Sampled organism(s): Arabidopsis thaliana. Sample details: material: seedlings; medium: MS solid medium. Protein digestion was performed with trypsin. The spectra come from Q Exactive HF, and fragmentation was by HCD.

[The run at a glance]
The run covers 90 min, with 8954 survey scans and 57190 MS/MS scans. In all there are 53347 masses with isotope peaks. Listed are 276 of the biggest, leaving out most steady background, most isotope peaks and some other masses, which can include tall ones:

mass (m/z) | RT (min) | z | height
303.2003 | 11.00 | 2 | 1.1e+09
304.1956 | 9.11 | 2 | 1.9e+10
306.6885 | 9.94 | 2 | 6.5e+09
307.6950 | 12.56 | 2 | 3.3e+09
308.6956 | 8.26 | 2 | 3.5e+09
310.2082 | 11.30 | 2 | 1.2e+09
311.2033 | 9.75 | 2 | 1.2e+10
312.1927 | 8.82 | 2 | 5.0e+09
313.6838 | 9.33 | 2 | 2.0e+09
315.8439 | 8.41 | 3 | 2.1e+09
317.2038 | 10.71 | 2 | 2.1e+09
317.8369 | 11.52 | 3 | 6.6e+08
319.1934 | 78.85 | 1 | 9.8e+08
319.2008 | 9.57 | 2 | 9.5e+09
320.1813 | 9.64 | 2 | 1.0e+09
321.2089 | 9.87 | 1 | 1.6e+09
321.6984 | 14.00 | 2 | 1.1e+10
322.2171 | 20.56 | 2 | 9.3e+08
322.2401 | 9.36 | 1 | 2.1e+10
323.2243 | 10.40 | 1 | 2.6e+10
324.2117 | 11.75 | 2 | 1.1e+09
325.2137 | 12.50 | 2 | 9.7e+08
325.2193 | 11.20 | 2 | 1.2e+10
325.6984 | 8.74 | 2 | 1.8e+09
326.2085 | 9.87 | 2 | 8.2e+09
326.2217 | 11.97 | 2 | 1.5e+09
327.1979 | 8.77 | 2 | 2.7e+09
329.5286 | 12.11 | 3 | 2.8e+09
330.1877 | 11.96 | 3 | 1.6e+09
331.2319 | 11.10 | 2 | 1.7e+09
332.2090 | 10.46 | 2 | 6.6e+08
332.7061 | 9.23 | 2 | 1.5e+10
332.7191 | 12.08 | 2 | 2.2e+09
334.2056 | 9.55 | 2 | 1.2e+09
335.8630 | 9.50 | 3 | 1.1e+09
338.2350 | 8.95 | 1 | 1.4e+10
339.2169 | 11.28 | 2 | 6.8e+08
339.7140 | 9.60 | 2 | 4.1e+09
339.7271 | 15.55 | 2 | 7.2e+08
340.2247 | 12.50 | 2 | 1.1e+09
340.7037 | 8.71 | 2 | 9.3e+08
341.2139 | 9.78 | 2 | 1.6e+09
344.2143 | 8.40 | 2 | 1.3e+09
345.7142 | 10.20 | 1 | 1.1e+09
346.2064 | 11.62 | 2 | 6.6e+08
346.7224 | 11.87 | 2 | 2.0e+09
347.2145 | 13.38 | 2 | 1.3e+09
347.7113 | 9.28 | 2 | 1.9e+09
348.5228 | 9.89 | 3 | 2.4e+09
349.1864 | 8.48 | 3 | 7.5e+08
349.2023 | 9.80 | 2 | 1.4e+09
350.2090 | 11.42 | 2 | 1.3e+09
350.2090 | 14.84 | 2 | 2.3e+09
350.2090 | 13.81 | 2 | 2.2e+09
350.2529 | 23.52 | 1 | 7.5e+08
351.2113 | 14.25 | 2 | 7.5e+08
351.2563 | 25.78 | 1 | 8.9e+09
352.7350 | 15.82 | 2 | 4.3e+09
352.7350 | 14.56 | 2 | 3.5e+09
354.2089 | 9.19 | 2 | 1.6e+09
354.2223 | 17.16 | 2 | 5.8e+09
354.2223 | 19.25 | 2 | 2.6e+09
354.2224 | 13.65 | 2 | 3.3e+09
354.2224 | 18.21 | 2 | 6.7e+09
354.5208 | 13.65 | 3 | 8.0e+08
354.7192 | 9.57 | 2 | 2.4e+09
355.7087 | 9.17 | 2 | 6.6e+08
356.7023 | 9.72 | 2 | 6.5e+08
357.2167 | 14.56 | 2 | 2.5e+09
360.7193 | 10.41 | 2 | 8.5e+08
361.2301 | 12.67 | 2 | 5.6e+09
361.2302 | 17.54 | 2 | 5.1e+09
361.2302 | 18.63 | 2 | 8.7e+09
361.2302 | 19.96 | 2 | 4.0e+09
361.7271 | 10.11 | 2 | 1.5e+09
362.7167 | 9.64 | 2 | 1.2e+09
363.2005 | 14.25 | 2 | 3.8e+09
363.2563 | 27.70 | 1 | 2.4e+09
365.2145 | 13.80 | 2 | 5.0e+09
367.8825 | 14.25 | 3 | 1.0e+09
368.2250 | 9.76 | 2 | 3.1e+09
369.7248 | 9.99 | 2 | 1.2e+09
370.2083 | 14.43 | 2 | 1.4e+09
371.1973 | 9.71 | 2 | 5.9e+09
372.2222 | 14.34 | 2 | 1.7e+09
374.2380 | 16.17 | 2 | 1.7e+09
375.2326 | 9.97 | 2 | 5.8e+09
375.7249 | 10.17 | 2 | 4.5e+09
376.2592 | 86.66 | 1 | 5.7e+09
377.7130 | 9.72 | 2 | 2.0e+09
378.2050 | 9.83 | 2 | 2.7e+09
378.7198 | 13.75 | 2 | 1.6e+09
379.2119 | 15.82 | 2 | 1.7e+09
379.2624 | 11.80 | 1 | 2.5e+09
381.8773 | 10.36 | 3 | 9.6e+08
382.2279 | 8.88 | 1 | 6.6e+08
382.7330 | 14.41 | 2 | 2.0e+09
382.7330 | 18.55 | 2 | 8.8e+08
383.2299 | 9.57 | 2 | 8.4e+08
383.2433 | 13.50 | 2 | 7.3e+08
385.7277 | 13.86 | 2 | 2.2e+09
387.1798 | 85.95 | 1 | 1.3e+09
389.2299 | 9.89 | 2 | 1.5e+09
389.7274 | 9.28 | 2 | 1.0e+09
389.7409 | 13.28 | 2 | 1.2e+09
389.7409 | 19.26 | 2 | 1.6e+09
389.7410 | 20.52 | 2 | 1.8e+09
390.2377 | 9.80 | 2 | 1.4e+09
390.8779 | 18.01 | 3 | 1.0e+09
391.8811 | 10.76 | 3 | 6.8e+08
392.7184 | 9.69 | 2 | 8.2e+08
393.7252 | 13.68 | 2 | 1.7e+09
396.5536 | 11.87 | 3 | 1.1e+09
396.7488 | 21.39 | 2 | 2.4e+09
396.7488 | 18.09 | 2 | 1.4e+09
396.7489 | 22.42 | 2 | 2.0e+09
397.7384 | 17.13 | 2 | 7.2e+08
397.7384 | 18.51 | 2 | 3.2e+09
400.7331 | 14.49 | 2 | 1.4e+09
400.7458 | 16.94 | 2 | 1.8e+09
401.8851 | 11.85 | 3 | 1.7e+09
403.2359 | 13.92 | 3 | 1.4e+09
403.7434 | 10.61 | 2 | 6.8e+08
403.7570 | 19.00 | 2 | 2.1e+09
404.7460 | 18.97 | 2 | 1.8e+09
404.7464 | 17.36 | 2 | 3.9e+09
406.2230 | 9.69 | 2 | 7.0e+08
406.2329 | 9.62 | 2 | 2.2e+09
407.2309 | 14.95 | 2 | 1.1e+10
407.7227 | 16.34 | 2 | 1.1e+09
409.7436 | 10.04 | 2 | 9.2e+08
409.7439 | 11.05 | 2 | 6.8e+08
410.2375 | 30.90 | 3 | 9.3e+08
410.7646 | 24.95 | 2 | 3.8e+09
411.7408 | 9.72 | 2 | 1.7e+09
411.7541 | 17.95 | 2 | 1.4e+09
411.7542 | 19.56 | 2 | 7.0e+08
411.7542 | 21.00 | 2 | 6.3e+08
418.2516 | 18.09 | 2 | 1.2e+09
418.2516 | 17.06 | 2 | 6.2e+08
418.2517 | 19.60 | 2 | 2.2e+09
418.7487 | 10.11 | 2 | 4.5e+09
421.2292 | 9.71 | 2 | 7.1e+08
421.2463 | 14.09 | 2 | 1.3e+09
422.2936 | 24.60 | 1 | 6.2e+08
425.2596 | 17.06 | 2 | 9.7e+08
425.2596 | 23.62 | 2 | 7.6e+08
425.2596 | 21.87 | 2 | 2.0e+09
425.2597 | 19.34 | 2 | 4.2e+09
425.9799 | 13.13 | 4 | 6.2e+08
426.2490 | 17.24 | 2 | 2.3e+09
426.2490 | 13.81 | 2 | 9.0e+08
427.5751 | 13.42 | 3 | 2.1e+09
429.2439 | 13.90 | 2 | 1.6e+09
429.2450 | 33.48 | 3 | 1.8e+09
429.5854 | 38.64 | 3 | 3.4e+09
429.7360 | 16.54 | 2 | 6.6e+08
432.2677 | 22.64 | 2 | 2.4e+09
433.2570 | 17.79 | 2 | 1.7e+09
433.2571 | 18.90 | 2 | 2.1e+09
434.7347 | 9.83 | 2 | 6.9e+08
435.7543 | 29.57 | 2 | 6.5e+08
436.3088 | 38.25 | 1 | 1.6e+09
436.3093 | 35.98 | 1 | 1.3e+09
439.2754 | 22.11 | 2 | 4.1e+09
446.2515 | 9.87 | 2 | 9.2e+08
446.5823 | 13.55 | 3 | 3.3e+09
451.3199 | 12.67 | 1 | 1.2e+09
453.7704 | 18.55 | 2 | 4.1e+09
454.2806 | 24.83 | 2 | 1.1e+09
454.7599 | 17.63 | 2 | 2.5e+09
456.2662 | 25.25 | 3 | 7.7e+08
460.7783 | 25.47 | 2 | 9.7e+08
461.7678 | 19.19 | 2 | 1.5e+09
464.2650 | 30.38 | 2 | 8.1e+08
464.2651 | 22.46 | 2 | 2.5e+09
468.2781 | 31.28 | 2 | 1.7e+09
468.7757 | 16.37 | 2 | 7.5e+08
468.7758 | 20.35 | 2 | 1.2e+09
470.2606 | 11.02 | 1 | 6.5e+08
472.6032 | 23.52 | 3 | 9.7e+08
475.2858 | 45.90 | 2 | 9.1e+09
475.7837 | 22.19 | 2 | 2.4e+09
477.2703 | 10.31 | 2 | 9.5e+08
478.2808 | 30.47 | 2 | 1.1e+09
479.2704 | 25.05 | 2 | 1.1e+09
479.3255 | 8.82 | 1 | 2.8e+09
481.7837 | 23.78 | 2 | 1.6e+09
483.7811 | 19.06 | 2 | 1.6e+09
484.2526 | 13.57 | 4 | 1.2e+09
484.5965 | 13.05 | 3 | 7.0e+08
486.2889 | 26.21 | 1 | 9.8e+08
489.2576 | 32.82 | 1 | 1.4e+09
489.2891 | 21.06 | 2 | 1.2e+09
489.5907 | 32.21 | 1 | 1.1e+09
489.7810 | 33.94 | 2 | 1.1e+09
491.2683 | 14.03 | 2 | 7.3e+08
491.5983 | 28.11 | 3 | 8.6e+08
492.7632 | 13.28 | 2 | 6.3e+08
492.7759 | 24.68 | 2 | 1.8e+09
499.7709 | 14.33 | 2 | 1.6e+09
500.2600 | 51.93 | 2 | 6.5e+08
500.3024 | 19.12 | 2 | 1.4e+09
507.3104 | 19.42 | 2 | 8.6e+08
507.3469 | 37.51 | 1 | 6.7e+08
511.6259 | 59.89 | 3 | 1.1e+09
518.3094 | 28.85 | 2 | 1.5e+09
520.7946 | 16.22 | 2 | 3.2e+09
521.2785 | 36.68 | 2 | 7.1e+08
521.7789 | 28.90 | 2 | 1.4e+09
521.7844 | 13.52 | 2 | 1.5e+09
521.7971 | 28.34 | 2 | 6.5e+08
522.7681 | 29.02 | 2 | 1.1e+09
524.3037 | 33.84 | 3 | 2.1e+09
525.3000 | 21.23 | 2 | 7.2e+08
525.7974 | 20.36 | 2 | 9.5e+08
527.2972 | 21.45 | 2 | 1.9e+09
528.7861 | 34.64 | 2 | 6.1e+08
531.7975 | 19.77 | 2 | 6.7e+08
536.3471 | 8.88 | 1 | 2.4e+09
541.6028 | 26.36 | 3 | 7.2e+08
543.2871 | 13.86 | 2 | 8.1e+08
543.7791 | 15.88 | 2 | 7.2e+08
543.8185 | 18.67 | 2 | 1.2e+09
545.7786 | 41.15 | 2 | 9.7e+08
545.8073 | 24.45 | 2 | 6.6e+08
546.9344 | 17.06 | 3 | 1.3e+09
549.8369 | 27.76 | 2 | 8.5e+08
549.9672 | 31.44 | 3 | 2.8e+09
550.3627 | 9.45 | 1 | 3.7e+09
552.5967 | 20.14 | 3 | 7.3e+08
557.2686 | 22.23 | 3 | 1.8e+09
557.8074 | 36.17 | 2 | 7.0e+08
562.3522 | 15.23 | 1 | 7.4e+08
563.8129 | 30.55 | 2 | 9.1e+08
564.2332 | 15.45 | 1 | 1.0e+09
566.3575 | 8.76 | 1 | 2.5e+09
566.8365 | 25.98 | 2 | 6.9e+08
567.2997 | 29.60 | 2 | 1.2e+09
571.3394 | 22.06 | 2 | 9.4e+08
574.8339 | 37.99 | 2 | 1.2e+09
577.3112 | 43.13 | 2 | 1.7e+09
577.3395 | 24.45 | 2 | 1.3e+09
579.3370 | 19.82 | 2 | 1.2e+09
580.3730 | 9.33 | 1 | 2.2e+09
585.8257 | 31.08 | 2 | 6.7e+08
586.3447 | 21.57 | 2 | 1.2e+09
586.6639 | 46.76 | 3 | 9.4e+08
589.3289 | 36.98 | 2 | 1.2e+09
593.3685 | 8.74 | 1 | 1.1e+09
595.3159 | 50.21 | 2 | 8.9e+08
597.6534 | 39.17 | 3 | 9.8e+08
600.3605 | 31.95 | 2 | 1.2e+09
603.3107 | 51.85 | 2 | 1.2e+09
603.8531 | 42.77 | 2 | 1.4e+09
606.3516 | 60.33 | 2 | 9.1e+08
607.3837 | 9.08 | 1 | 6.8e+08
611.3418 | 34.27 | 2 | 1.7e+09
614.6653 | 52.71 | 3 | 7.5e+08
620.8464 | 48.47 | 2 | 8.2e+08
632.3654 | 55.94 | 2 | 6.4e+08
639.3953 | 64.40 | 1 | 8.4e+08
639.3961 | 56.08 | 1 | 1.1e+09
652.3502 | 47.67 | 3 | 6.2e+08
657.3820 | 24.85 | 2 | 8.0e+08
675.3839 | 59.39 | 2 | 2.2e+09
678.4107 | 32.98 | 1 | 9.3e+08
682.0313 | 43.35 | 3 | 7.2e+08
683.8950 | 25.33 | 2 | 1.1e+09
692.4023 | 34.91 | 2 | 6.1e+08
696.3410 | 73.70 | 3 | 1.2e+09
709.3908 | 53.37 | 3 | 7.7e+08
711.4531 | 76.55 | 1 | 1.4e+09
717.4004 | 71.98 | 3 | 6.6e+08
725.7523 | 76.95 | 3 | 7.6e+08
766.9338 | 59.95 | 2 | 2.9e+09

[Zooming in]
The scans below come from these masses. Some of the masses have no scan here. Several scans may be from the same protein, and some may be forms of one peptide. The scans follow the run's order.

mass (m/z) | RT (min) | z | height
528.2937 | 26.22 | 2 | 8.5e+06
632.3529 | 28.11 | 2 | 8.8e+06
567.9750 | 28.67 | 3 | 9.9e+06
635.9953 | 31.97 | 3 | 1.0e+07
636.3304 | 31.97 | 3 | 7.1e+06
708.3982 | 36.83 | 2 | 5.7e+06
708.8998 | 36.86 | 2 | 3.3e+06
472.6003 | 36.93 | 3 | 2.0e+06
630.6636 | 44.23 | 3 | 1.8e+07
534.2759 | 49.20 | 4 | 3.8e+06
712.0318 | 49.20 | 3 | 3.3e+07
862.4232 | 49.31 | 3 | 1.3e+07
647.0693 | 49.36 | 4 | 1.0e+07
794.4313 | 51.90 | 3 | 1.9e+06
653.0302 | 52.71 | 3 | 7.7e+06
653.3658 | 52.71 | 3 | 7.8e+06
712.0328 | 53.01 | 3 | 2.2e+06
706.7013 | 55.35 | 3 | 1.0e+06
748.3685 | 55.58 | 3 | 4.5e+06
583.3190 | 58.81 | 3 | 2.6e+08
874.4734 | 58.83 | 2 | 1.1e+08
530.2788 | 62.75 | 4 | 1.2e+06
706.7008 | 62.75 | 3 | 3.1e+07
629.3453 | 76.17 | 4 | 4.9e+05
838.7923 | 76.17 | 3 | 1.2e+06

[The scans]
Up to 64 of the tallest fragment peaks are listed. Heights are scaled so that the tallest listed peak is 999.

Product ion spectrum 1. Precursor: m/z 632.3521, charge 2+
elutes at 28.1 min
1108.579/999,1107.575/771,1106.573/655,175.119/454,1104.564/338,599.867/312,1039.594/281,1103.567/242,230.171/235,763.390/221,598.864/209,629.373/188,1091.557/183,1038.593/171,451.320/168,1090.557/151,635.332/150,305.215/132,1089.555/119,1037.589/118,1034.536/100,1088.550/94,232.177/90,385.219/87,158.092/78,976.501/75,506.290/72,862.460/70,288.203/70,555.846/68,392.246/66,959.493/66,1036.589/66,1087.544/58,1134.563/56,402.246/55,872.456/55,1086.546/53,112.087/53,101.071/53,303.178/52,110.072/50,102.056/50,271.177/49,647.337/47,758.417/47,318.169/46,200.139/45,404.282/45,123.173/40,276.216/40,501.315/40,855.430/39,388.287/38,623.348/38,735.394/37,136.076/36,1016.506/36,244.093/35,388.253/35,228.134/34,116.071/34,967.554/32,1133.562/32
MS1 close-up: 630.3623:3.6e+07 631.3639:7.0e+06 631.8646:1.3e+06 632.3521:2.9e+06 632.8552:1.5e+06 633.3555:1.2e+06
Assigned peaks:
- y1 +R, 175.119
- y2 +L, 288.203
- y3 +N, 402.246
- y4 +V, 501.315
- y5 +Q, 629.373
- y6 +E, 758.417
- y7 +N, 872.456
- b1 +[+304.2071]-S, 392.246
- b2 +N, 506.290
- b3 +E, 635.332
- b4 +Q, 763.390
- b5 +V, 862.460
- b6 +N, 976.501
- y1-NH3, 158.092
- y2-NH3, 271.177
- y3-NH3, 385.219
- y7-NH3, 855.430
- a4, 735.394
- p-H2O++, 623.348
- imm(Q), 101.071
- imm(E), 102.056
- imm(R-NH3), 112.087
- whole tag, 305.215
Proposed peptides:
1. [+304.2071]-SNEQVNLR | 99%
From: DExH-box ATP-dependent RNA helicase DExH10 (HEN2, Q9ZVW2)

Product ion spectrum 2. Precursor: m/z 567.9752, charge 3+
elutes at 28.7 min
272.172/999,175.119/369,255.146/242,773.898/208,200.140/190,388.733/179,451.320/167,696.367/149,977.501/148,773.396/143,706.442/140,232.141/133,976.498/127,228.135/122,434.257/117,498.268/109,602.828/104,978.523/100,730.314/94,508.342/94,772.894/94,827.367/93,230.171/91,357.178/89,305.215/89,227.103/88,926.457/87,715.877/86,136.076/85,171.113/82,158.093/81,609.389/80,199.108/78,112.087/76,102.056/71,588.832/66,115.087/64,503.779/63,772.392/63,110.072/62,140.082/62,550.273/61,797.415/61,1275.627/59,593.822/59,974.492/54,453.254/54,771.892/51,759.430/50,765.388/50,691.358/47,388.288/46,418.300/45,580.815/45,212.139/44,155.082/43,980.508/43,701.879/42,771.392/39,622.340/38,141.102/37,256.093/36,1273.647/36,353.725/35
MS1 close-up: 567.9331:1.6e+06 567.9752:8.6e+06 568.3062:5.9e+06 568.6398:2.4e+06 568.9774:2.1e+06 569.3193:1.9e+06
Assigned peaks:
- y1 +R, 175.119
- y2 +P, 272.172
- y4 +PE, 498.268
- y6 +PT, 696.367
- y7 +T, 797.415
- y8 +E, 926.457
- b1 +[+304.2071]-L, 418.300
- b4++ +RSD, 388.733
- b5++ +E, 453.254
- b6++ +T, 503.779
- b8++ +PT, 602.828
- b10++ +PE, 715.877
- y1-NH3, 158.093
- y2-NH3, 255.146
- b4-NH3, 759.430
- b8-H2O++, 593.822
- TP-CO internal, 171.113
- TP internal, 199.108
- PE internal, 227.103
- imm(E), 102.056
- imm(R-NH3), 112.087
- whole tag, 305.215
Proposed peptides:
1. [+304.2071]-LRSDETPTPEPR | 99%
From: DExH-box ATP-dependent RNA helicase DExH10 (HEN2, Q9ZVW2)

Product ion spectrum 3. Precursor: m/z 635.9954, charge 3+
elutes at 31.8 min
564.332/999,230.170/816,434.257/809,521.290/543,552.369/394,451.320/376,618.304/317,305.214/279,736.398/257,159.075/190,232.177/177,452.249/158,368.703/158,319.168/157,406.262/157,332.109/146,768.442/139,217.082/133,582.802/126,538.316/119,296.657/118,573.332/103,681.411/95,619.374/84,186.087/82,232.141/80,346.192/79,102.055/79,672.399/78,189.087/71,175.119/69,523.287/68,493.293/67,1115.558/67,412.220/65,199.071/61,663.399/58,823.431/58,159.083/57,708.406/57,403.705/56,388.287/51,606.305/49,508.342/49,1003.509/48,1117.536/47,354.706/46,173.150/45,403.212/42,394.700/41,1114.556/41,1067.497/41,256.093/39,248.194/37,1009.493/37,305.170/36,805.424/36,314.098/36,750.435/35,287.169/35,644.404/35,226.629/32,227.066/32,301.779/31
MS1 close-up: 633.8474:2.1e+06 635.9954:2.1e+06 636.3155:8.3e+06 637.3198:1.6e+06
Assigned peaks:
- y1 +K[+304.2071], 451.320
- y2 +T, 552.369
- y3 +E, 681.411
- y4 +S, 768.442
- b1 +[+304.2071]-M[+15.9949], 452.249
- b2 +A, 523.287
- b4 +NV, 736.398
- b5 +S, 823.431
- b7 +ED, 1067.497
- y3-H2O, 663.399
- y4-H2O, 750.435
- b3-CH4SO, 573.332
- b4-CH4SO, 672.399
- b5-H2O, 805.424
- a4, 708.406
- imm(E), 102.055
- whole tag, 305.214
Proposed peptides:
1. [+304.2071]-M[+15.9949]ANVSEDASETK[+304.2071] | 99%
From: UTP--glucose-1-phosphate uridylyltransferase 1 (UGP1, P57751)

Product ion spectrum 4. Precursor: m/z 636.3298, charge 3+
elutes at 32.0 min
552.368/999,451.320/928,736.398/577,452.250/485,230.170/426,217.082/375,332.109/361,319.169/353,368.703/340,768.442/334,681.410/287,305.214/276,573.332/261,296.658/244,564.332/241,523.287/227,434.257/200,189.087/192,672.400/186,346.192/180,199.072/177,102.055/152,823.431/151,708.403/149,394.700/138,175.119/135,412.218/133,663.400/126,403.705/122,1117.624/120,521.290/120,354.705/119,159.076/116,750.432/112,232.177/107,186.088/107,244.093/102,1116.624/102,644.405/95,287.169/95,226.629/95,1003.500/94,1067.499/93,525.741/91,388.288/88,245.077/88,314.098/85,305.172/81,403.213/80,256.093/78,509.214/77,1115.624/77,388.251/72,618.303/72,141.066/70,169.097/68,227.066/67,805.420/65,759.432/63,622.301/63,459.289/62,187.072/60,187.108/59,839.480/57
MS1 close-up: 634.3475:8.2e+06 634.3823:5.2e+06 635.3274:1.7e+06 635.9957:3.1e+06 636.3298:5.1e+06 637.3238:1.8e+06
Assigned peaks:
- y1 +K[+304.2071], 451.320
- y2 +T, 552.368
- y3 +E, 681.410
- y4 +S, 768.442
- y5 +A, 839.480
- b1 +[+304.2071]-M[+15.9949], 452.250
- b2 +A, 523.287
- b4 +NV, 736.398
- b5 +S, 823.431
- b7 +ED, 1067.499
- y3-H2O, 663.400
- y4-H2O, 750.432
- b2-CH4SO, 459.289
- b3-CH4SO, 573.332
- b4-CH4SO, 672.400
- b5-CH4SO, 759.432
- b5-H2O, 805.420
- b7-CH4SO, 1003.500
- a4, 708.403
- SED-H2O internal, 314.098
- SED internal, 332.109
- imm(E), 102.055
- whole tag, 305.214
Proposed peptides:
1. [+304.2071]-M[+15.9949]ANVSEDASETK[+304.2071] isolated at M+1 | 99%
From: UTP--glucose-1-phosphate uridylyltransferase 1 (UGP1, P57751)

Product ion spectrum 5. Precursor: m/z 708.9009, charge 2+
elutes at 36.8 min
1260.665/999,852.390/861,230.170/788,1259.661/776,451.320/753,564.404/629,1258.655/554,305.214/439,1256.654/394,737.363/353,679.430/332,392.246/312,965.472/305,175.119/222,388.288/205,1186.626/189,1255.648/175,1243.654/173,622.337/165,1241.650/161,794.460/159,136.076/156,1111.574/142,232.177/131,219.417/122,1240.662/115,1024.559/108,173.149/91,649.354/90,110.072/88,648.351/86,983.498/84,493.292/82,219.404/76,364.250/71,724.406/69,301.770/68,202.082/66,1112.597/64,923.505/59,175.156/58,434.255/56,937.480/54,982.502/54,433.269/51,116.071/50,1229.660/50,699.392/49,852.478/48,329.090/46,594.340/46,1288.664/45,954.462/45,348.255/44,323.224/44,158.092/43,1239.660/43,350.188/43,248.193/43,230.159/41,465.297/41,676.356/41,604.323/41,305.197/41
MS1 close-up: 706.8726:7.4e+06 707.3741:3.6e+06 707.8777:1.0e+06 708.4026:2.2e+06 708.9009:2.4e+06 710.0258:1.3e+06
Assigned peaks:
- y1 +K[+304.2071], 451.320
- y2 +L, 564.404
- y3 +D, 679.430
- y4 +D, 794.460
- y5 +E, 923.505
- b1 +[+304.2071]-S, 392.246
- b2 +T, 493.292
- b3 +E, 622.337
- b4 +D, 737.363
- b5 +D, 852.390
- b6 +L, 965.472
- b3-H2O, 604.323
- a1, 364.250
- a2, 465.297
- a3, 594.340
- a6, 937.480
- p-H2O++, 699.392
- whole tag, 305.214
Proposed peptides:
1. [+304.2071]-STEDDLK[+304.2071] isolated at M+1 | 99%
From: Pescadillo homolog (AT9943_LOCUS19133, A0A7G2F7M4)

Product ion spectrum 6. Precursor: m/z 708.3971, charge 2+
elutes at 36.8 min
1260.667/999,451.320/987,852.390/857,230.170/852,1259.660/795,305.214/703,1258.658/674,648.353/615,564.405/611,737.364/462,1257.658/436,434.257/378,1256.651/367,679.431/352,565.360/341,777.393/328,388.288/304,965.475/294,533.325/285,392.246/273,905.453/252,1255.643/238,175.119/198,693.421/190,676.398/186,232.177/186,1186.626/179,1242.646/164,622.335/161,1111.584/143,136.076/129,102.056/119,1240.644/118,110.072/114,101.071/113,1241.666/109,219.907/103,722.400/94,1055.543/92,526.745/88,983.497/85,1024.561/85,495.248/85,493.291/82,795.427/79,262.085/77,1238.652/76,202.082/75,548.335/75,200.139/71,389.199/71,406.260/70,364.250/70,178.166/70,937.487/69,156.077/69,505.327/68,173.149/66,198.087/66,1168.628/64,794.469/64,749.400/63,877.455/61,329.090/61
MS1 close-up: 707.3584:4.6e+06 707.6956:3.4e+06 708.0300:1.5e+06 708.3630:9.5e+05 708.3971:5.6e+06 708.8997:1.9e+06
Assigned peaks:
- y1 +K[+304.2071], 451.320
- y2 +L, 564.405
- y3 +D, 679.431
- b1 +[+304.2071]-S, 392.246
- b2 +T, 493.291
- b3 +E, 622.335
- b4 +D, 737.364
- b5 +D, 852.390
- b6 +L, 965.475
- a1, 364.250
- imm(E), 102.056
- whole tag, 305.214
Proposed peptides:
1. [+304.2071]-STEDDLK[+304.2071] | 99%
From: Pescadillo homolog (AT9943_LOCUS19133, A0A7G2F7M4)
Probably co-isolated: [+304.2071]-EVDEQM[+15.9949]M[+15.9949]NIQNK[+304.2071]/3 at m/z 707.03, with b2 533.325, y2 565.360, b3 648.353, y3 693.421, b4 777.393, b5 905.453

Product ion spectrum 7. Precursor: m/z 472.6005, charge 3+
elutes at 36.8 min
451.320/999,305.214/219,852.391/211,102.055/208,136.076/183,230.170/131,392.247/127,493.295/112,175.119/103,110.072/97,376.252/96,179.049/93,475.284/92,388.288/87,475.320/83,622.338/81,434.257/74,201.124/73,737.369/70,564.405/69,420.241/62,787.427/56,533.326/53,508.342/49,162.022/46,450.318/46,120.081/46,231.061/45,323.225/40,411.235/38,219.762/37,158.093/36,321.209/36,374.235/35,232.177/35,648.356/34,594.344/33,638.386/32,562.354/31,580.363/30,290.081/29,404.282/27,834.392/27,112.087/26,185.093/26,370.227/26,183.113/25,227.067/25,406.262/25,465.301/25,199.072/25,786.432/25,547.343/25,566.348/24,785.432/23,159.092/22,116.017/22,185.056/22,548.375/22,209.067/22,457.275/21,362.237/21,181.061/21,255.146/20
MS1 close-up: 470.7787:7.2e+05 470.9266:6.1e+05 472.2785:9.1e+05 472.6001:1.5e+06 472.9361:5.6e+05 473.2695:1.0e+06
The same neutral mass as scan 6, at another charge and at about the same time. The peaks in common include scan 6's b1, b2, b3, b4, b5, y1 and y2.
Assigned peaks:
- y1 +K[+304.2071], 451.320
- y2 +L, 564.405
- b1 +[+304.2071]-S, 392.247
- b2 +T, 493.295
- b3 +E, 622.338
- b4 +D, 737.369
- b5 +D, 852.391
- b2-H2O, 475.284
- a2, 465.301
- a3, 594.344
- DD internal, 231.061
- imm(E), 102.055
- whole tag, 305.214
Proposed peptides:
1. [+304.2071]-STEDDLK[+304.2071] | 98%
From: Pescadillo homolog (AT9943_LOCUS19133, A0A7G2F7M4)

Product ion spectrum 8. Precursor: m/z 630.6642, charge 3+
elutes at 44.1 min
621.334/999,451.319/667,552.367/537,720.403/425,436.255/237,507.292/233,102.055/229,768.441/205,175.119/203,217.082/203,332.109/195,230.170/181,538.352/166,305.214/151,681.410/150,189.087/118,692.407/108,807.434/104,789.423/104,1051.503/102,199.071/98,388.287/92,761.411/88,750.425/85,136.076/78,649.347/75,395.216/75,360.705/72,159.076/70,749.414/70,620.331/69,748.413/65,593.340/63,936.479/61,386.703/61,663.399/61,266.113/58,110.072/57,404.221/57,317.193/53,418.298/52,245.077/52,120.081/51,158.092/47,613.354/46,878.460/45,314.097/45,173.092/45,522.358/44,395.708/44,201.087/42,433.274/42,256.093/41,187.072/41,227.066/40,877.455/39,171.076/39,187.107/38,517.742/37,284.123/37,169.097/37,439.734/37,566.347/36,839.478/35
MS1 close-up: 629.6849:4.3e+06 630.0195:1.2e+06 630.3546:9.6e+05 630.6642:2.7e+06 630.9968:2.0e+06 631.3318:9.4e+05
Against scan 3, this peptide measures about 15.99 Da lighter. Shared peaks include scan 3's y1, y2, y3 and y4. Shifted by that mass: that scan's b1 to 436.255, b2 to 507.292, b4 to 720.403, b5 to 807.434, b7 to 1051.503.
Assigned peaks:
- y1 +K[+304.2071], 451.319
- y2 +T, 552.367
- y3 +E, 681.410
- y4 +S, 768.441
- y5 +A, 839.478
- b1 +[+304.2071]-M, 436.255
- b2 +A, 507.292
- b3 +N, 621.334
- b4 +V, 720.403
- b5 +S, 807.434
- b6 +E, 936.479
- b7 +D, 1051.503
- y3-H2O, 663.399
- y4-H2O, 750.425
- b5-H2O, 789.423
- a3, 593.340
- a4, 692.407
- AS internal, 159.076
- VS-H2O internal, 169.097
- DA internal, 187.072
- VS internal, 187.107
- SE-CO internal, 189.087
- SE-H2O internal, 199.071
- SE internal, 217.082
- ED-H2O internal, 227.066
- ED internal, 245.077
- SED-H2O internal, 314.097
- SED internal, 332.109
- imm(E), 102.055
- whole tag, 305.214
Proposed peptides:
1. [+304.2071]-MANVSEDASETK[+304.2071] | 99%
From: UTP--glucose-1-phosphate uridylyltransferase 1 (UGP1, P57751)

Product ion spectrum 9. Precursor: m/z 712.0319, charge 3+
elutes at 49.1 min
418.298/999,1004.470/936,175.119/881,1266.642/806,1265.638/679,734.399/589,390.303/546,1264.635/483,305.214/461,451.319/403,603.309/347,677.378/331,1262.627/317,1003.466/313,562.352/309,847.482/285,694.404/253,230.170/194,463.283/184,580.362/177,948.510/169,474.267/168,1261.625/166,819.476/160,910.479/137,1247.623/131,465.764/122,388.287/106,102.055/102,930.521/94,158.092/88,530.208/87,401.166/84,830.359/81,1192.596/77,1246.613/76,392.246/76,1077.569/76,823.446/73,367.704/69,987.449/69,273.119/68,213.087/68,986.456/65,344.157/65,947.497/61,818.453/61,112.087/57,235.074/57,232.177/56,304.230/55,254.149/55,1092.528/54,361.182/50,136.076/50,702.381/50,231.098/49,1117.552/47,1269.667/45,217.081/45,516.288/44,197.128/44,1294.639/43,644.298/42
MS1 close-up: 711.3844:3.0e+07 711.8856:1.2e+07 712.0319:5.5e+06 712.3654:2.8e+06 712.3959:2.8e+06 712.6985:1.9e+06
Assigned peaks:
- y1 +K[+304.2071], 451.319
- y2 +E, 580.362
- y3 +N, 694.404
- y4 +E, 823.446
- y5 +S, 910.479
- b1 +[+304.2071]-S, 392.246
- b2 +A, 463.283
- b3 +V, 562.352
- b4 +D, 677.378
- b5 +G, 734.399
- b6 +L, 847.482
- b8 +TE, 1077.569
- b7-H2O, 930.521
- imm(E), 102.055
- whole tag, 305.214
Proposed peptides:
1. [+304.2071]-SAVDGLTEM[+15.9949]SENEK[+304.2071] | 99%
From: UTP--glucose-1-phosphate uridylyltransferase 1 (UGP1, P57751)

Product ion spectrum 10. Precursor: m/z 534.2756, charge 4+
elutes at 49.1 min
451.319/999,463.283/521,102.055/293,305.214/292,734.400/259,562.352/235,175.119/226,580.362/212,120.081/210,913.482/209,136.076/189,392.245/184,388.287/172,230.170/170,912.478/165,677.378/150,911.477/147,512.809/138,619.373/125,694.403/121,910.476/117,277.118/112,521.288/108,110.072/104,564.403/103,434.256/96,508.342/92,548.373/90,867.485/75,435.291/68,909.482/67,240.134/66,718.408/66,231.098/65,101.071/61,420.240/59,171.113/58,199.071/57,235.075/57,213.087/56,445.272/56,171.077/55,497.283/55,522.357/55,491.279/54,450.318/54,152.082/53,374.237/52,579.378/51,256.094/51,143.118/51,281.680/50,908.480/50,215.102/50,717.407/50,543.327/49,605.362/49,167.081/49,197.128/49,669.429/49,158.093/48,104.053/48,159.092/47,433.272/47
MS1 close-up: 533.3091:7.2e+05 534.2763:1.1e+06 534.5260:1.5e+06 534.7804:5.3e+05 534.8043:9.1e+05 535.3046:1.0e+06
Same neutral mass as scan 9, at another charge and at about the same time. The peaks in common include that scan's b2, b3, b4, b5, y1, y2, y3 and y5.
Assigned peaks:
- y1 +K[+304.2071], 451.319
- y2 +E, 580.362
- y3 +N, 694.403
- y5 +SE, 910.476
- b1 +[+304.2071]-S, 392.245
- b2 +A, 463.283
- b3 +V, 562.352
- b4 +D, 677.378
- b5 +G, 734.400
- y2-H2O++, 281.680
- b2-H2O, 445.272
- a2, 435.291
- imm(E), 102.055
- imm(M), 104.053
- whole tag, 305.214
Proposed peptides:
1. [+304.2071]-SAVDGLTEM[+15.9949]SENEK[+304.2071] | 99%
From: UTP--glucose-1-phosphate uridylyltransferase 1 (UGP1, P57751)

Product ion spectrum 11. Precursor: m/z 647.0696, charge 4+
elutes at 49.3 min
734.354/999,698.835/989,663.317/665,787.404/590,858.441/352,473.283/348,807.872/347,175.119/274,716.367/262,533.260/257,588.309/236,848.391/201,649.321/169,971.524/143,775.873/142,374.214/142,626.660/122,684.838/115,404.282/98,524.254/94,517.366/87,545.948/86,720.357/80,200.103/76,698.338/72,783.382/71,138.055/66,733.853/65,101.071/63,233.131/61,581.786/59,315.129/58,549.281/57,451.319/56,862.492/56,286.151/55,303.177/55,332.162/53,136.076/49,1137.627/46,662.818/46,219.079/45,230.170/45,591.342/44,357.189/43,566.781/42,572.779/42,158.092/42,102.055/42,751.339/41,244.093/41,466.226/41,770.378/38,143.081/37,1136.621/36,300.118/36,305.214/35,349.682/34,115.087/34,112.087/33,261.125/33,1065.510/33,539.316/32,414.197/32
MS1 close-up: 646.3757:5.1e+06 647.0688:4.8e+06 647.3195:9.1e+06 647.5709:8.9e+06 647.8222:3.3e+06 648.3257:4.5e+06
Assigned peaks:
- y1 +R, 175.119
- y2 +Q, 303.177
- y3 +A, 374.214
- y4 +V, 473.283
- y5 +D, 588.309
- y6 +Q, 716.367
- y7 +A, 787.404
- y8 +A, 858.441
- y9 +L, 971.524
- b7, 1065.510
- b7++, 533.260
- b8++ +P, 581.786
- b9++ +Y, 663.317
- b10++ +A, 698.835
- b11++ +A, 734.354
- b12++ +M[+15.9949], 807.872
- y1-NH3, 158.092
- y2-NH3, 286.151
- y3-NH3, 357.189
- y6-H2O++, 349.682
- y7-NH3, 770.378
- b7-H2O++, 524.254
- b8-H2O++, 572.779
- AA-CO internal, 115.087
- AA internal, 143.081
- AQ internal, 200.103
- AM[+15.9949] internal, 219.079
- QD internal, 244.093
- PY internal, 261.125
- AQD internal, 315.129
- PYA internal, 332.162
- AQDV internal, 414.197
- imm(Q), 101.071
- imm(E), 102.055
- imm(R-NH3), 112.087
- imm(Y), 136.076
- whole tag, 305.214
Proposed peptides:
1. [+304.2071]-ADRDESSPYAAM[+15.9949]LAAQDVAQR | 99%
From: Small ribosomal subunit protein uS11x (RPS14C, P42036) (or a close relative)

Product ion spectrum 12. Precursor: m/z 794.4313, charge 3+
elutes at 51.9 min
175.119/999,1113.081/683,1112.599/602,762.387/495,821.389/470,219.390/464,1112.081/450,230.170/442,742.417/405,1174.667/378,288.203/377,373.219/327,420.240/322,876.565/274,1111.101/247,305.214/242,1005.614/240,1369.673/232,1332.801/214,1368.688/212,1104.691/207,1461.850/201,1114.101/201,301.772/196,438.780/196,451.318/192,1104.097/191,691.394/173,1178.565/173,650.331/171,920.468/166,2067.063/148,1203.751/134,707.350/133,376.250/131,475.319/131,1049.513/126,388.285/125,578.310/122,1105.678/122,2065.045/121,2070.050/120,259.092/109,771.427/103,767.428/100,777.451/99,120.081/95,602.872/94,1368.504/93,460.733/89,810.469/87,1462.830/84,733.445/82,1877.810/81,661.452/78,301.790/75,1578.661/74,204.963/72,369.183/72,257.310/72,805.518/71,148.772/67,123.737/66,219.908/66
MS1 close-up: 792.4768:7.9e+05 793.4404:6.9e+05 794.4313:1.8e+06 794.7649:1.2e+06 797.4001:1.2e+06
Assigned peaks:
- y1 +R, 175.119
- y3 +PT, 373.219
- y4 +K[+304.2071], 805.518
- y5 +A, 876.565
- y5++, 438.780
- y6 +E, 1005.614
- y7 +V, 1104.691
- y8 +V, 1203.751
- y9 +E, 1332.801
- y10 +E, 1461.850
- b1 +[+304.2071]-D, 420.240
- b3 +TE, 650.331
- b4 +G, 707.350
- b5 +N, 821.389
- b6 +V, 920.468
- b7 +E, 1049.513
- b8 +E, 1178.565
- b15++, 1104.097
- whole tag, 305.214
Proposed peptides:
1. [+304.2071]-DTEGNVEEVVEAK[+304.2071]PTR | 99%
From: Large ribosomal subunit protein bL19cz (At4g17560, Q8W463)

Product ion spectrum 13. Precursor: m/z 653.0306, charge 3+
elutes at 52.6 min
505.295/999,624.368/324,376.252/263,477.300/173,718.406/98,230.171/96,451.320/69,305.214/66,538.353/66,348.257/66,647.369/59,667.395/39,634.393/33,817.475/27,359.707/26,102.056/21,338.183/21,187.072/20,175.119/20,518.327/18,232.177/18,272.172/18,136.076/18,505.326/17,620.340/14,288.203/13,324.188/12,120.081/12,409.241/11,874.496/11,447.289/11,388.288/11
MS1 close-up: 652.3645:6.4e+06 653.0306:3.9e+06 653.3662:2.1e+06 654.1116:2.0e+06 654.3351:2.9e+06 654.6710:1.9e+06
Assigned peaks:
- y1 +K[+304.2071], 451.320
- y2 +S, 538.353
- y3 +E, 667.395
- y9++, 620.340
- b1 +[+304.2071]-A, 376.252
- b2 +A, 447.289
- b3 +A, 518.327
- b4 +E, 647.369
- b5 +A, 718.406
- b6 +V, 817.475
- b7 +G, 874.496
- a1, 348.257
- imm(E), 102.056
- whole tag, 305.214
Proposed peptides:
1. [+304.2071]-AAAEAVGESSLESK[+304.2071] | 99%
From: DExH-box ATP-dependent RNA helicase DExH10 (HEN2, Q9ZVW2)

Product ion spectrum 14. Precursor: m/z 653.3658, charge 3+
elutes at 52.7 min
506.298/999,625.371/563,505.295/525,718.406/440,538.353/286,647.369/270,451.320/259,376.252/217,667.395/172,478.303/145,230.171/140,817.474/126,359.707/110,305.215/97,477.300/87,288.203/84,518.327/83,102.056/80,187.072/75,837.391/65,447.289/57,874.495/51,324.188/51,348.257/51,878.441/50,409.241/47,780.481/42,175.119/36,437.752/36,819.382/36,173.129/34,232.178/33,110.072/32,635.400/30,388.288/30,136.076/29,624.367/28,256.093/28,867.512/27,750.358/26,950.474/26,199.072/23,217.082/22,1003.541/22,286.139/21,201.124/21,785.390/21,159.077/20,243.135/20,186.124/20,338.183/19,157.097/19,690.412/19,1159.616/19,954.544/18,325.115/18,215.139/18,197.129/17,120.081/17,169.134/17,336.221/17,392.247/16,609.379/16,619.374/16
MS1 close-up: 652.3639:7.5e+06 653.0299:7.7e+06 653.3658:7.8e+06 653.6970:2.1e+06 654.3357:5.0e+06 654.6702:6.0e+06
Assigned peaks:
- y1 +K[+304.2071], 451.320
- y2 +S, 538.353
- y3 +E, 667.395
- y4 +L, 780.481
- y5 +S, 867.512
- y6 +S, 954.544
- b1 +[+304.2071]-A, 376.252
- b2 +A, 447.289
- b3 +A, 518.327
- b4 +E, 647.369
- b5 +A, 718.406
- b6 +V, 817.474
- b7 +G, 874.495
- b8 +E, 1003.541
- a1, 348.257
- a4, 619.374
- a5, 690.412
- VGE internal, 286.139
- imm(E), 102.056
- whole tag, 305.215
Proposed peptides:
1. [+304.2071]-AAAEAVGESSLESK[+304.2071] isolated at M+1 | 99%
From: DExH-box ATP-dependent RNA helicase DExH10 (HEN2, Q9ZVW2)

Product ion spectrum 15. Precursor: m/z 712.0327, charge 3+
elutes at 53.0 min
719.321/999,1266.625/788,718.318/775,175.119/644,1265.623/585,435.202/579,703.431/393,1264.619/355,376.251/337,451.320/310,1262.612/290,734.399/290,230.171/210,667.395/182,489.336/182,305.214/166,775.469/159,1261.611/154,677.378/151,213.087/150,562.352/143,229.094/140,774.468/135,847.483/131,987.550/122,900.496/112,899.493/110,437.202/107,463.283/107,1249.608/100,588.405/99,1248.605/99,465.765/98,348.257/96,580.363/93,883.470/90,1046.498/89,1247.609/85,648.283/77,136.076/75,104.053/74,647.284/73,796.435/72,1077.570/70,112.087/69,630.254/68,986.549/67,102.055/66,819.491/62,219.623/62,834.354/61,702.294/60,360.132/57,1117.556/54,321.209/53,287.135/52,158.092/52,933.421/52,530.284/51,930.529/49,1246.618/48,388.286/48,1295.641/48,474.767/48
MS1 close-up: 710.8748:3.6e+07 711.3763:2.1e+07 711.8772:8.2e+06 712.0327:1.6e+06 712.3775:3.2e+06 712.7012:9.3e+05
Same precursor as scan 9, but 4 min later. The peaks in common include scan 9's b2, b3, b4, b5, b6, b8, y1 and y2.
Assigned peaks:
- y1 +K[+304.2071], 451.320
- y2 +E, 580.363
- b2 +[+304.2071]-SA, 463.283
- b3 +V, 562.352
- b4 +D, 677.378
- b5 +G, 734.399
- b6 +L, 847.483
- b8 +TE, 1077.570
- b7-H2O, 930.529
- a6, 819.491
- imm(E), 102.055
- imm(M), 104.053
- whole tag, 305.214
Proposed peptides:
1. [+304.2071]-SAVDGLTEM[+15.9949]SENEK[+304.2071] | 90%
From: UTP--glucose-1-phosphate uridylyltransferase 1 (UGP1, P57751)
Probably co-isolated: [+304.2071]-ALVDAPDMER/2 at m/z 710.88, with y1 175.119, y3 435.202, b2 489.336, b3 588.405, y5 647.284, b4 703.431, y6 718.318, b5 774.468, b7 986.549

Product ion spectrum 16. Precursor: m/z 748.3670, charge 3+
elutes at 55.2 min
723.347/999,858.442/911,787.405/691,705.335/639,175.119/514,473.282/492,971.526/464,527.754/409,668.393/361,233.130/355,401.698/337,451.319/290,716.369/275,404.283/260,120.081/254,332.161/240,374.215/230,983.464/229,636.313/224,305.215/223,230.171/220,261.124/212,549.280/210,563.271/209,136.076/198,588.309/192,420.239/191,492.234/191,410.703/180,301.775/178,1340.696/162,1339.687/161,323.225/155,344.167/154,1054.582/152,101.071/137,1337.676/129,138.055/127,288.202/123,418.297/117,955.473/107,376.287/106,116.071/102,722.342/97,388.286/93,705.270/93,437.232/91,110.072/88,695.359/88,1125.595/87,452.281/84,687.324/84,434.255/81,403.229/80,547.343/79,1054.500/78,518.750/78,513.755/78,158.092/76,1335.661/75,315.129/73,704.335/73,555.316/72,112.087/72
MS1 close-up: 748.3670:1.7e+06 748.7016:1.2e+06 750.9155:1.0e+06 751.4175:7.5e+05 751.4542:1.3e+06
Relative to scan 11, the neutral mass is about 342.17 Da lighter. Shared peaks include that scan's y1, y3, y4, y5, y6, y7, y8 and y9. Shifted by that mass: scan 11's b7 to 723.347 (b4 here).
Assigned peaks:
- y1 +R, 175.119
- y3 +AQ, 374.215
- y4 +V, 473.282
- y5 +D, 588.309
- y6 +Q, 716.369
- y7 +A, 787.405
- y8 +A, 858.442
- y9 +L, 971.526
- b1 +[+304.2071]-D, 420.239
- b2 +E, 549.280
- b3 +S, 636.313
- b4 +S, 723.347
- b6 +PY, 983.464
- b7 +A, 1054.500
- y1-NH3, 158.092
- y11-CH4SO, 1125.595
- b4-H2O, 705.335
- a6, 955.473
- PY-CO internal, 233.130
- PY internal, 261.124
- AQD internal, 315.129
- PYA internal, 332.161
- imm(Q), 101.071
- imm(R-NH3), 112.087
- imm(Y), 136.076
- whole tag, 305.215
Proposed peptides:
1. [+304.2071]-DESSPYAAM[+15.9949]LAAQDVAQR | 99%
From: Small ribosomal subunit protein uS11x (RPS14C, P42036) (or a close relative)

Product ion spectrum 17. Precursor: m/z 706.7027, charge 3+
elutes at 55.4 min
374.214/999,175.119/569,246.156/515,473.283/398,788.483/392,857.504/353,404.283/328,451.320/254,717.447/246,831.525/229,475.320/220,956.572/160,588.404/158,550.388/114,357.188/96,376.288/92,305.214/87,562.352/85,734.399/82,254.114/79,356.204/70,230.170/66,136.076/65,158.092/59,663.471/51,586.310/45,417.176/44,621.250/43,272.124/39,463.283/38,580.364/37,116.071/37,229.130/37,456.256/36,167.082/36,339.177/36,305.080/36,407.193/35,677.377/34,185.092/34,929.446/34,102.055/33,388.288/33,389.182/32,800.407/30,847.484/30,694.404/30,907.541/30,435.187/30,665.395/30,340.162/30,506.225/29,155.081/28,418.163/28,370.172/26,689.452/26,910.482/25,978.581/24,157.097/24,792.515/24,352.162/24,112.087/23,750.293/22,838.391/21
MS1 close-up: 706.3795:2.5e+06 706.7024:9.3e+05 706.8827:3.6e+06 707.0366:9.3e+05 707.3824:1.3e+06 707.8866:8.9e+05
Relative to scan 10, this peptide measures about 15.99 Da lighter. Recurring here: scan 10's b2, b3, b4, b5, y1, y2, y3 and y5.
Assigned peaks:
- y1 +K[+304.2071], 451.320
- y2 +E, 580.364
- y3 +N, 694.404
- y5 +SE, 910.482
- b2 +[+304.2071]-SA, 463.283
- b3 +V, 562.352
- b4 +D, 677.377
- b5 +G, 734.399
- b6 +L, 847.484
- imm(E), 102.055
- whole tag, 305.214
Proposed peptides:
1. [+304.2071]-SAVDGLTEMSENEK[+304.2071] | 90%
From: UTP--glucose-1-phosphate uridylyltransferase 1 (UGP1, P57751)

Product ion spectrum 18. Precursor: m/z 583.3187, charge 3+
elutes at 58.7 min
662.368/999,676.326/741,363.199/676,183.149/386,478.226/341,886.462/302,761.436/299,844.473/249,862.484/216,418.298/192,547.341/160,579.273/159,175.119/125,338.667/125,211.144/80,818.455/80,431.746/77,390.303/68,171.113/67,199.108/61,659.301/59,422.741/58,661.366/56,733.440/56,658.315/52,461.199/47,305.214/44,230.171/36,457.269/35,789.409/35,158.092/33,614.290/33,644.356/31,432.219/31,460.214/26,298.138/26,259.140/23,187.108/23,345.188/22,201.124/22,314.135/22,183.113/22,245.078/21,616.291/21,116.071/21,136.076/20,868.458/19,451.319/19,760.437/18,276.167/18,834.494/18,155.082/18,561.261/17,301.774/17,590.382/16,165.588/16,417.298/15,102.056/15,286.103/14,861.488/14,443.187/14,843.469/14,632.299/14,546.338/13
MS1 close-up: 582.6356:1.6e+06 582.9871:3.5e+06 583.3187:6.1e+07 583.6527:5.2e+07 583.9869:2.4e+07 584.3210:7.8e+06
Assigned peaks:
- y1 +R, 175.119
- y2 +T, 276.167
- y3 +S, 363.199
- y4 +D, 478.226
- y5 +T, 579.273
- y6 +P, 676.326
- y6++, 338.667
- y7 +I, 789.409
- y8 +P, 886.462
- b1 +[+304.2071]-I, 418.298
- b2 +E, 547.341
- b3 +D, 662.368
- b4 +V, 761.436
- b5 +T, 862.484
- y1-NH3, 158.092
- y2-NH3, 259.140
- y3-H2O, 345.188
- y4-H2O, 460.214
- y4-NH3, 461.199
- y5-H2O, 561.261
- y6-H2O, 658.315
- y6-NH3, 659.301
- y8-H2O, 868.458
- b3-H2O, 644.356
- b5-H2O, 844.473
- a1, 390.303
- a4, 733.440
- a5, 834.494
- TP-CO internal, 171.113
- VT-H2O internal, 183.113
- PI-CO internal, 183.149
- TP internal, 199.108
- VT internal, 201.124
- PI internal, 211.144
- ED internal, 245.078
- PTD internal, 314.135
- imm(E), 102.056
- whole tag, 305.214
Proposed peptides:
1. [+304.2071]-IEDVTPIPTDSTR | 99%
From: Small ribosomal subunit protein uS11x (RPS14C, P42036) (or a close relative)

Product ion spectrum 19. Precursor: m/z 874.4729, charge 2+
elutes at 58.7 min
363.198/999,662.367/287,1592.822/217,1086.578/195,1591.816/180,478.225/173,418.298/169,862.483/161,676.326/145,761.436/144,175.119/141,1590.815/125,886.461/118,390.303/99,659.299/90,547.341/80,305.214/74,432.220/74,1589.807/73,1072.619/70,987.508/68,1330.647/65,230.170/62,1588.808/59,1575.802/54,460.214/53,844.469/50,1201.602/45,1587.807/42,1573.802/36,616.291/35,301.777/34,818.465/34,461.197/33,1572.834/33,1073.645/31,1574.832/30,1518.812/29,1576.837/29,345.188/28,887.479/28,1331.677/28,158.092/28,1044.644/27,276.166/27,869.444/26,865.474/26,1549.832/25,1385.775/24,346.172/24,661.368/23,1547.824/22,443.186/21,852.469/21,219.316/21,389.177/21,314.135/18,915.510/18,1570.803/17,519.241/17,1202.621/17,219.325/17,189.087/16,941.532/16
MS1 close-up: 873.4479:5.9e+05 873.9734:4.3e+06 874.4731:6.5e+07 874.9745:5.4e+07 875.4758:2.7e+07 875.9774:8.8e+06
Same neutral mass as scan 18, in a different charge state and at about the same time. The peaks in common include scan 18's b4, b5, y1, y2, y3, y4, y6 and y8.
Assigned peaks:
- y1 +R, 175.119
- y2 +T, 276.166
- y3 +S, 363.198
- y4 +D, 478.225
- y6 +PT, 676.326
- y8 +PI, 886.461
- y9 +T, 987.508
- y10 +V, 1086.578
- y11 +D, 1201.602
- y12 +E, 1330.647
- b1 +[+304.2071]-I, 418.298
- b2 +E, 547.341
- b3 +D, 662.367
- b4 +V, 761.436
- b5 +T, 862.483
- b7 +PI, 1072.619
- y1-NH3, 158.092
- y3-H2O, 345.188
- y3-NH3, 346.172
- y4-H2O, 460.214
- y4-NH3, 461.197
- y6-NH3, 659.299
- b5-H2O, 844.469
- b6-H2O, 941.532
- a1, 390.303
- p-H2O++, 865.474
- ST internal, 189.087
- PTD internal, 314.135
- whole tag, 305.214
Proposed peptides:
1. [+304.2071]-IEDVTPIPTDSTR | 99%
From: Small ribosomal subunit protein uS11x (RPS14C, P42036) (or a close relative)

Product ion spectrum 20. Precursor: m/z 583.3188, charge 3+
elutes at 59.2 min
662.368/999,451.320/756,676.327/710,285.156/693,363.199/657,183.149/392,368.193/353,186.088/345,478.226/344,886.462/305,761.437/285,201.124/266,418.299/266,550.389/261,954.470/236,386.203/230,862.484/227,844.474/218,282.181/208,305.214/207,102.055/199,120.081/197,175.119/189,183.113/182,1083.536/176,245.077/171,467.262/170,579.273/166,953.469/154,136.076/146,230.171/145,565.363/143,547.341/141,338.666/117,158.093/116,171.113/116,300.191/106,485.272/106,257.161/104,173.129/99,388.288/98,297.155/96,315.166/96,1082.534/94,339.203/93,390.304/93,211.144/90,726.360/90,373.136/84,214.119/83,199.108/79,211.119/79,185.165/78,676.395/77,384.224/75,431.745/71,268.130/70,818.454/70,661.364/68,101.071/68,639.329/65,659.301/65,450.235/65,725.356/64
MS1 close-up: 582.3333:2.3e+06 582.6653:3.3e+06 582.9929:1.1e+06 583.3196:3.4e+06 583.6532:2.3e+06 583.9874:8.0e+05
Same precursor as scan 18. The peaks in common include scan 18's b5, y1, y3, y4, y5, y6, y6++ and y8.
Assigned peaks:
- y1 +R, 175.119
- y3 +ST, 363.199
- y4 +D, 478.226
- y5 +T, 579.273
- y6 +P, 676.327
- y6++, 338.666
- y8 +PI, 886.462
- b1 +[+304.2071]-I, 418.299
- b2 +E, 547.341
- b3 +D, 662.368
- b4 +V, 761.437
- b5 +T, 862.484
- y1-NH3, 158.093
- y6-NH3, 659.301
- y7-H2O++, 386.203
- b5-H2O, 844.474
- a1, 390.304
- TP-CO internal, 171.113
- VT-CO internal, 173.129
- VT-H2O internal, 183.113
- PI-CO internal, 183.149
- TP internal, 199.108
- VT internal, 201.124
- PI internal, 211.144
- ED internal, 245.077
- imm(E), 102.055
- whole tag, 305.214
Proposed peptides:
1. [+304.2071]-IEDVTPIPTDSTR | 99%
From: Small ribosomal subunit protein uS11x (RPS14C, P42036) (or a close relative)

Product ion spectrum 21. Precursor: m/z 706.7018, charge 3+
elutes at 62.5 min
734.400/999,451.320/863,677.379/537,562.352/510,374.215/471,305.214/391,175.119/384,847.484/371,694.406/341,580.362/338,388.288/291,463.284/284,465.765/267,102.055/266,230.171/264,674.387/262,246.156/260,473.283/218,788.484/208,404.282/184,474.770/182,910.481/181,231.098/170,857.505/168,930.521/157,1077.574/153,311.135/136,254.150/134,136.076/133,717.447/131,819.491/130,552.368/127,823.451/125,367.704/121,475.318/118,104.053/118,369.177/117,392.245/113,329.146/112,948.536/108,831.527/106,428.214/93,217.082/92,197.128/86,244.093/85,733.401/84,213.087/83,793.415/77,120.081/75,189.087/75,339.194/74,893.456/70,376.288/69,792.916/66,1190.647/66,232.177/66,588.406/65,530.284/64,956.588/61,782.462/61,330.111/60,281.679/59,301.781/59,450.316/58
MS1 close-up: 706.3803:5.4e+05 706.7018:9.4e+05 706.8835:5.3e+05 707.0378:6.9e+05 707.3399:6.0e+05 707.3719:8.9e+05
Same precursor as scan 17, but 7 min later. Shared peaks include that scan's b3, b4, b5, b6, y1, y2, y3 and y5.
Assigned peaks:
- y1 +K[+304.2071], 451.320
- y2 +E, 580.362
- y3 +N, 694.406
- y4 +E, 823.451
- y5 +S, 910.481
- b1 +[+304.2071]-S, 392.245
- b2 +A, 463.284
- b3 +V, 562.352
- b4 +D, 677.379
- b5 +G, 734.400
- b6 +L, 847.484
- b7 +T, 948.536
- b8 +E, 1077.574
- y2-H2O++, 281.679
- y3-NH3++, 339.194
- y5-NH3, 893.456
- b7-H2O, 930.521
- a6, 819.491
- SE-CO internal, 189.087
- TE-H2O internal, 213.087
- SE internal, 217.082
- TE internal, 231.098
- EN internal, 244.093
- imm(E), 102.055
- imm(M), 104.053
- whole tag, 305.214
Proposed peptides:
1. [+304.2071]-SAVDGLTEMSENEK[+304.2071] | 99%
From: UTP--glucose-1-phosphate uridylyltransferase 1 (UGP1, P57751)

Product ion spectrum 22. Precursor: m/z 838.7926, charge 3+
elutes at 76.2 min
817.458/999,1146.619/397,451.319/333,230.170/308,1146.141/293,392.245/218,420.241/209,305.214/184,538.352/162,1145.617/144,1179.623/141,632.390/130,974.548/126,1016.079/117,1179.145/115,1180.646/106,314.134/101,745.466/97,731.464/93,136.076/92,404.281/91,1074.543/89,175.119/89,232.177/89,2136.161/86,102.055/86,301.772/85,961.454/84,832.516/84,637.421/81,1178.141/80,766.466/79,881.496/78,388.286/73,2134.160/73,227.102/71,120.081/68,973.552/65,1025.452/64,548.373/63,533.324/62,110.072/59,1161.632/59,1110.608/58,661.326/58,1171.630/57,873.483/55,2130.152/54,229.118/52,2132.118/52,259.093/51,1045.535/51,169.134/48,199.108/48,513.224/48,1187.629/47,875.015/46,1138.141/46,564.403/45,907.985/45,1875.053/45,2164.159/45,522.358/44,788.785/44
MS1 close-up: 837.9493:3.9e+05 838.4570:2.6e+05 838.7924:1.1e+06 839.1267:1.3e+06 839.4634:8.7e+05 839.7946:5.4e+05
Assigned peaks:
- y1 +K[+304.2071], 451.319
- y2 +S, 538.352
- y3 +V, 637.421
- y4 +E, 766.466
- y5 +D, 881.496
- y8++ +ILR, 632.390
- y10++ +LI, 745.466
- y14++, 974.548
- b1 +[+304.2071]-D, 420.241
- b6, 1025.452
- b11++, 817.458
- a1, 392.245
- imm(E), 102.055
- whole tag, 305.214
Proposed peptides:
1. [+304.2071]-DM[+15.9949]AEEELIILRDEVSK[+304.2071] | 99%
From: Small ribosomal subunit protein uS13c (RPS13, P42732)

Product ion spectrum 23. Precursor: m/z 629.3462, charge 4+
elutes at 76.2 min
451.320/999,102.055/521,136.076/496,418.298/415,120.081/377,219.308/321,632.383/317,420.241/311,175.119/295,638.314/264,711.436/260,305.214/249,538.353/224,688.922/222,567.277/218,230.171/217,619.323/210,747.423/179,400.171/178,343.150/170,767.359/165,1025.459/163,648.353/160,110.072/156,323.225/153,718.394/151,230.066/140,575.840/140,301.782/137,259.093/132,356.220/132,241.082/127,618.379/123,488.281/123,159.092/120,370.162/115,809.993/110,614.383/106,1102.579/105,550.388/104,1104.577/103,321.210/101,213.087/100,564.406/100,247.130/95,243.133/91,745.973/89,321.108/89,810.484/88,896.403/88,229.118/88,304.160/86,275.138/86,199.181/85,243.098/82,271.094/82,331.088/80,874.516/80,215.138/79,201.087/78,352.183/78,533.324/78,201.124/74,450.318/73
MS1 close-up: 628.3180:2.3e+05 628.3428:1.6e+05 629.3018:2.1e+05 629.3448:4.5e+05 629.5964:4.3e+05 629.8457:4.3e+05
Same neutral mass as scan 22, in a different charge state and at about the same time. Recurring here: that scan's b1, y1, y2 and y8++.
Assigned peaks:
- y1 +K[+304.2071], 451.320
- y2 +S, 538.353
- y7++, 575.840
- y8++ +I, 632.383
- y9++ +I, 688.922
- y11++ +EL, 809.993
- y12++ +E, 874.516
- b1 +[+304.2071]-D, 420.241
- b2 +M[+15.9949], 567.277
- b3 +A, 638.314
- b4 +E, 767.359
- b5 +E, 896.403
- ELI internal, 356.220
- imm(E), 102.055
- whole tag, 305.214
Proposed peptides:
1. [+304.2071]-DM[+15.9949]AEEELIILRDEVSK[+304.2071] | 99%
From: Small ribosomal subunit protein uS13c (RPS13, P42732)

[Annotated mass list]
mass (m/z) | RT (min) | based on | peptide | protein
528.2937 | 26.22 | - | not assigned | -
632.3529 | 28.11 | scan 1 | [+304.2071]-SNEQVNLR | HEN2
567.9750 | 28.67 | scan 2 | [+304.2071]-LRSDETPTPEPR | HEN2
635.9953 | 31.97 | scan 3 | [+304.2071]-M[+15.9949]ANVSEDASETK[+304.2071] | UGP1
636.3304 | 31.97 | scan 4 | [+304.2071]-M[+15.9949]ANVSEDASETK[+304.2071] isolated at M+1 | UGP1
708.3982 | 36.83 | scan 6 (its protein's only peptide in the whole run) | [+304.2071]-STEDDLK[+304.2071] | Pescadillo homolog (A0A7G2F7M4) (rests on one peptide)
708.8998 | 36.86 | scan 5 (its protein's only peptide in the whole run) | [+304.2071]-STEDDLK[+304.2071] isolated at M+1 | Pescadillo homolog (A0A7G2F7M4) (rests on one peptide)
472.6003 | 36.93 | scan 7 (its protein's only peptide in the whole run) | [+304.2071]-STEDDLK[+304.2071] | Pescadillo homolog (A0A7G2F7M4) (rests on one peptide)
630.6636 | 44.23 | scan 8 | [+304.2071]-MANVSEDASETK[+304.2071] | UGP1
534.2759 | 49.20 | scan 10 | [+304.2071]-SAVDGLTEM[+15.9949]SENEK[+304.2071] | UGP1
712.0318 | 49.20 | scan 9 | [+304.2071]-SAVDGLTEM[+15.9949]SENEK[+304.2071] | UGP1
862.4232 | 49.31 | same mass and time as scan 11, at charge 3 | [+304.2071]-ADRDESSPYAAM[+15.9949]LAAQDVAQR | RPS14C (or a close relative)
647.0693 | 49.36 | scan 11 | [+304.2071]-ADRDESSPYAAM[+15.9949]LAAQDVAQR | RPS14C (or a close relative)
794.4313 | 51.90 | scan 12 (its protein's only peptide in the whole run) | [+304.2071]-DTEGNVEEVVEAK[+304.2071]PTR | At4g17560 (rests on one peptide)
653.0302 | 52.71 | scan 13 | [+304.2071]-AAAEAVGESSLESK[+304.2071] | HEN2
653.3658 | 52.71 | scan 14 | [+304.2071]-AAAEAVGESSLESK[+304.2071] isolated at M+1 | HEN2
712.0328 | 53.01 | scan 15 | [+304.2071]-SAVDGLTEM[+15.9949]SENEK[+304.2071] | UGP1
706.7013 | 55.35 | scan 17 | [+304.2071]-SAVDGLTEMSENEK[+304.2071] | UGP1
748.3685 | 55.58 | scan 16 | [+304.2071]-DESSPYAAM[+15.9949]LAAQDVAQR | RPS14C (or a close relative)
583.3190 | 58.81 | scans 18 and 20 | [+304.2071]-IEDVTPIPTDSTR | RPS14C (or a close relative)
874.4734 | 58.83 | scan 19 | [+304.2071]-IEDVTPIPTDSTR | RPS14C (or a close relative)
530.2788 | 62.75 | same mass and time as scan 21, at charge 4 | [+304.2071]-SAVDGLTEMSENEK[+304.2071] | UGP1
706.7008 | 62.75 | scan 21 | [+304.2071]-SAVDGLTEMSENEK[+304.2071] | UGP1
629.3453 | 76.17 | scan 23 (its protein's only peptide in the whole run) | [+304.2071]-DM[+15.9949]AEEELIILRDEVSK[+304.2071] | RPS13 (rests on one peptide)
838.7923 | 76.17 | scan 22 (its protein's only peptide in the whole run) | [+304.2071]-DM[+15.9949]AEEELIILRDEVSK[+304.2071] | RPS13 (rests on one peptide)

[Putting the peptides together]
- Scans 1, 2, 13 and 14: 3 peptides of DExH-box ATP-dependent RNA helicase DExH10 (HEN2, Q9ZVW2). These scans cover residues 22-33, 870-877 and 962-975 of its 995 residues.
- Scans 3, 4, 8, 9, 10, 15, 17 and 21: 2 peptides of UTP--glucose-1-phosphate uridylyltransferase 1 (UGP1, P57751). These scans cover residues 14-27 and 64-75 of its 470 residues.
- Scans 11, 16, 18, 19 and 20: 3 peptides of Small ribosomal subunit protein uS11x (RPS14C, P42036). These scans cover residues 63-83 and 128-140 of its 150 residues. Each could also come from a close relative.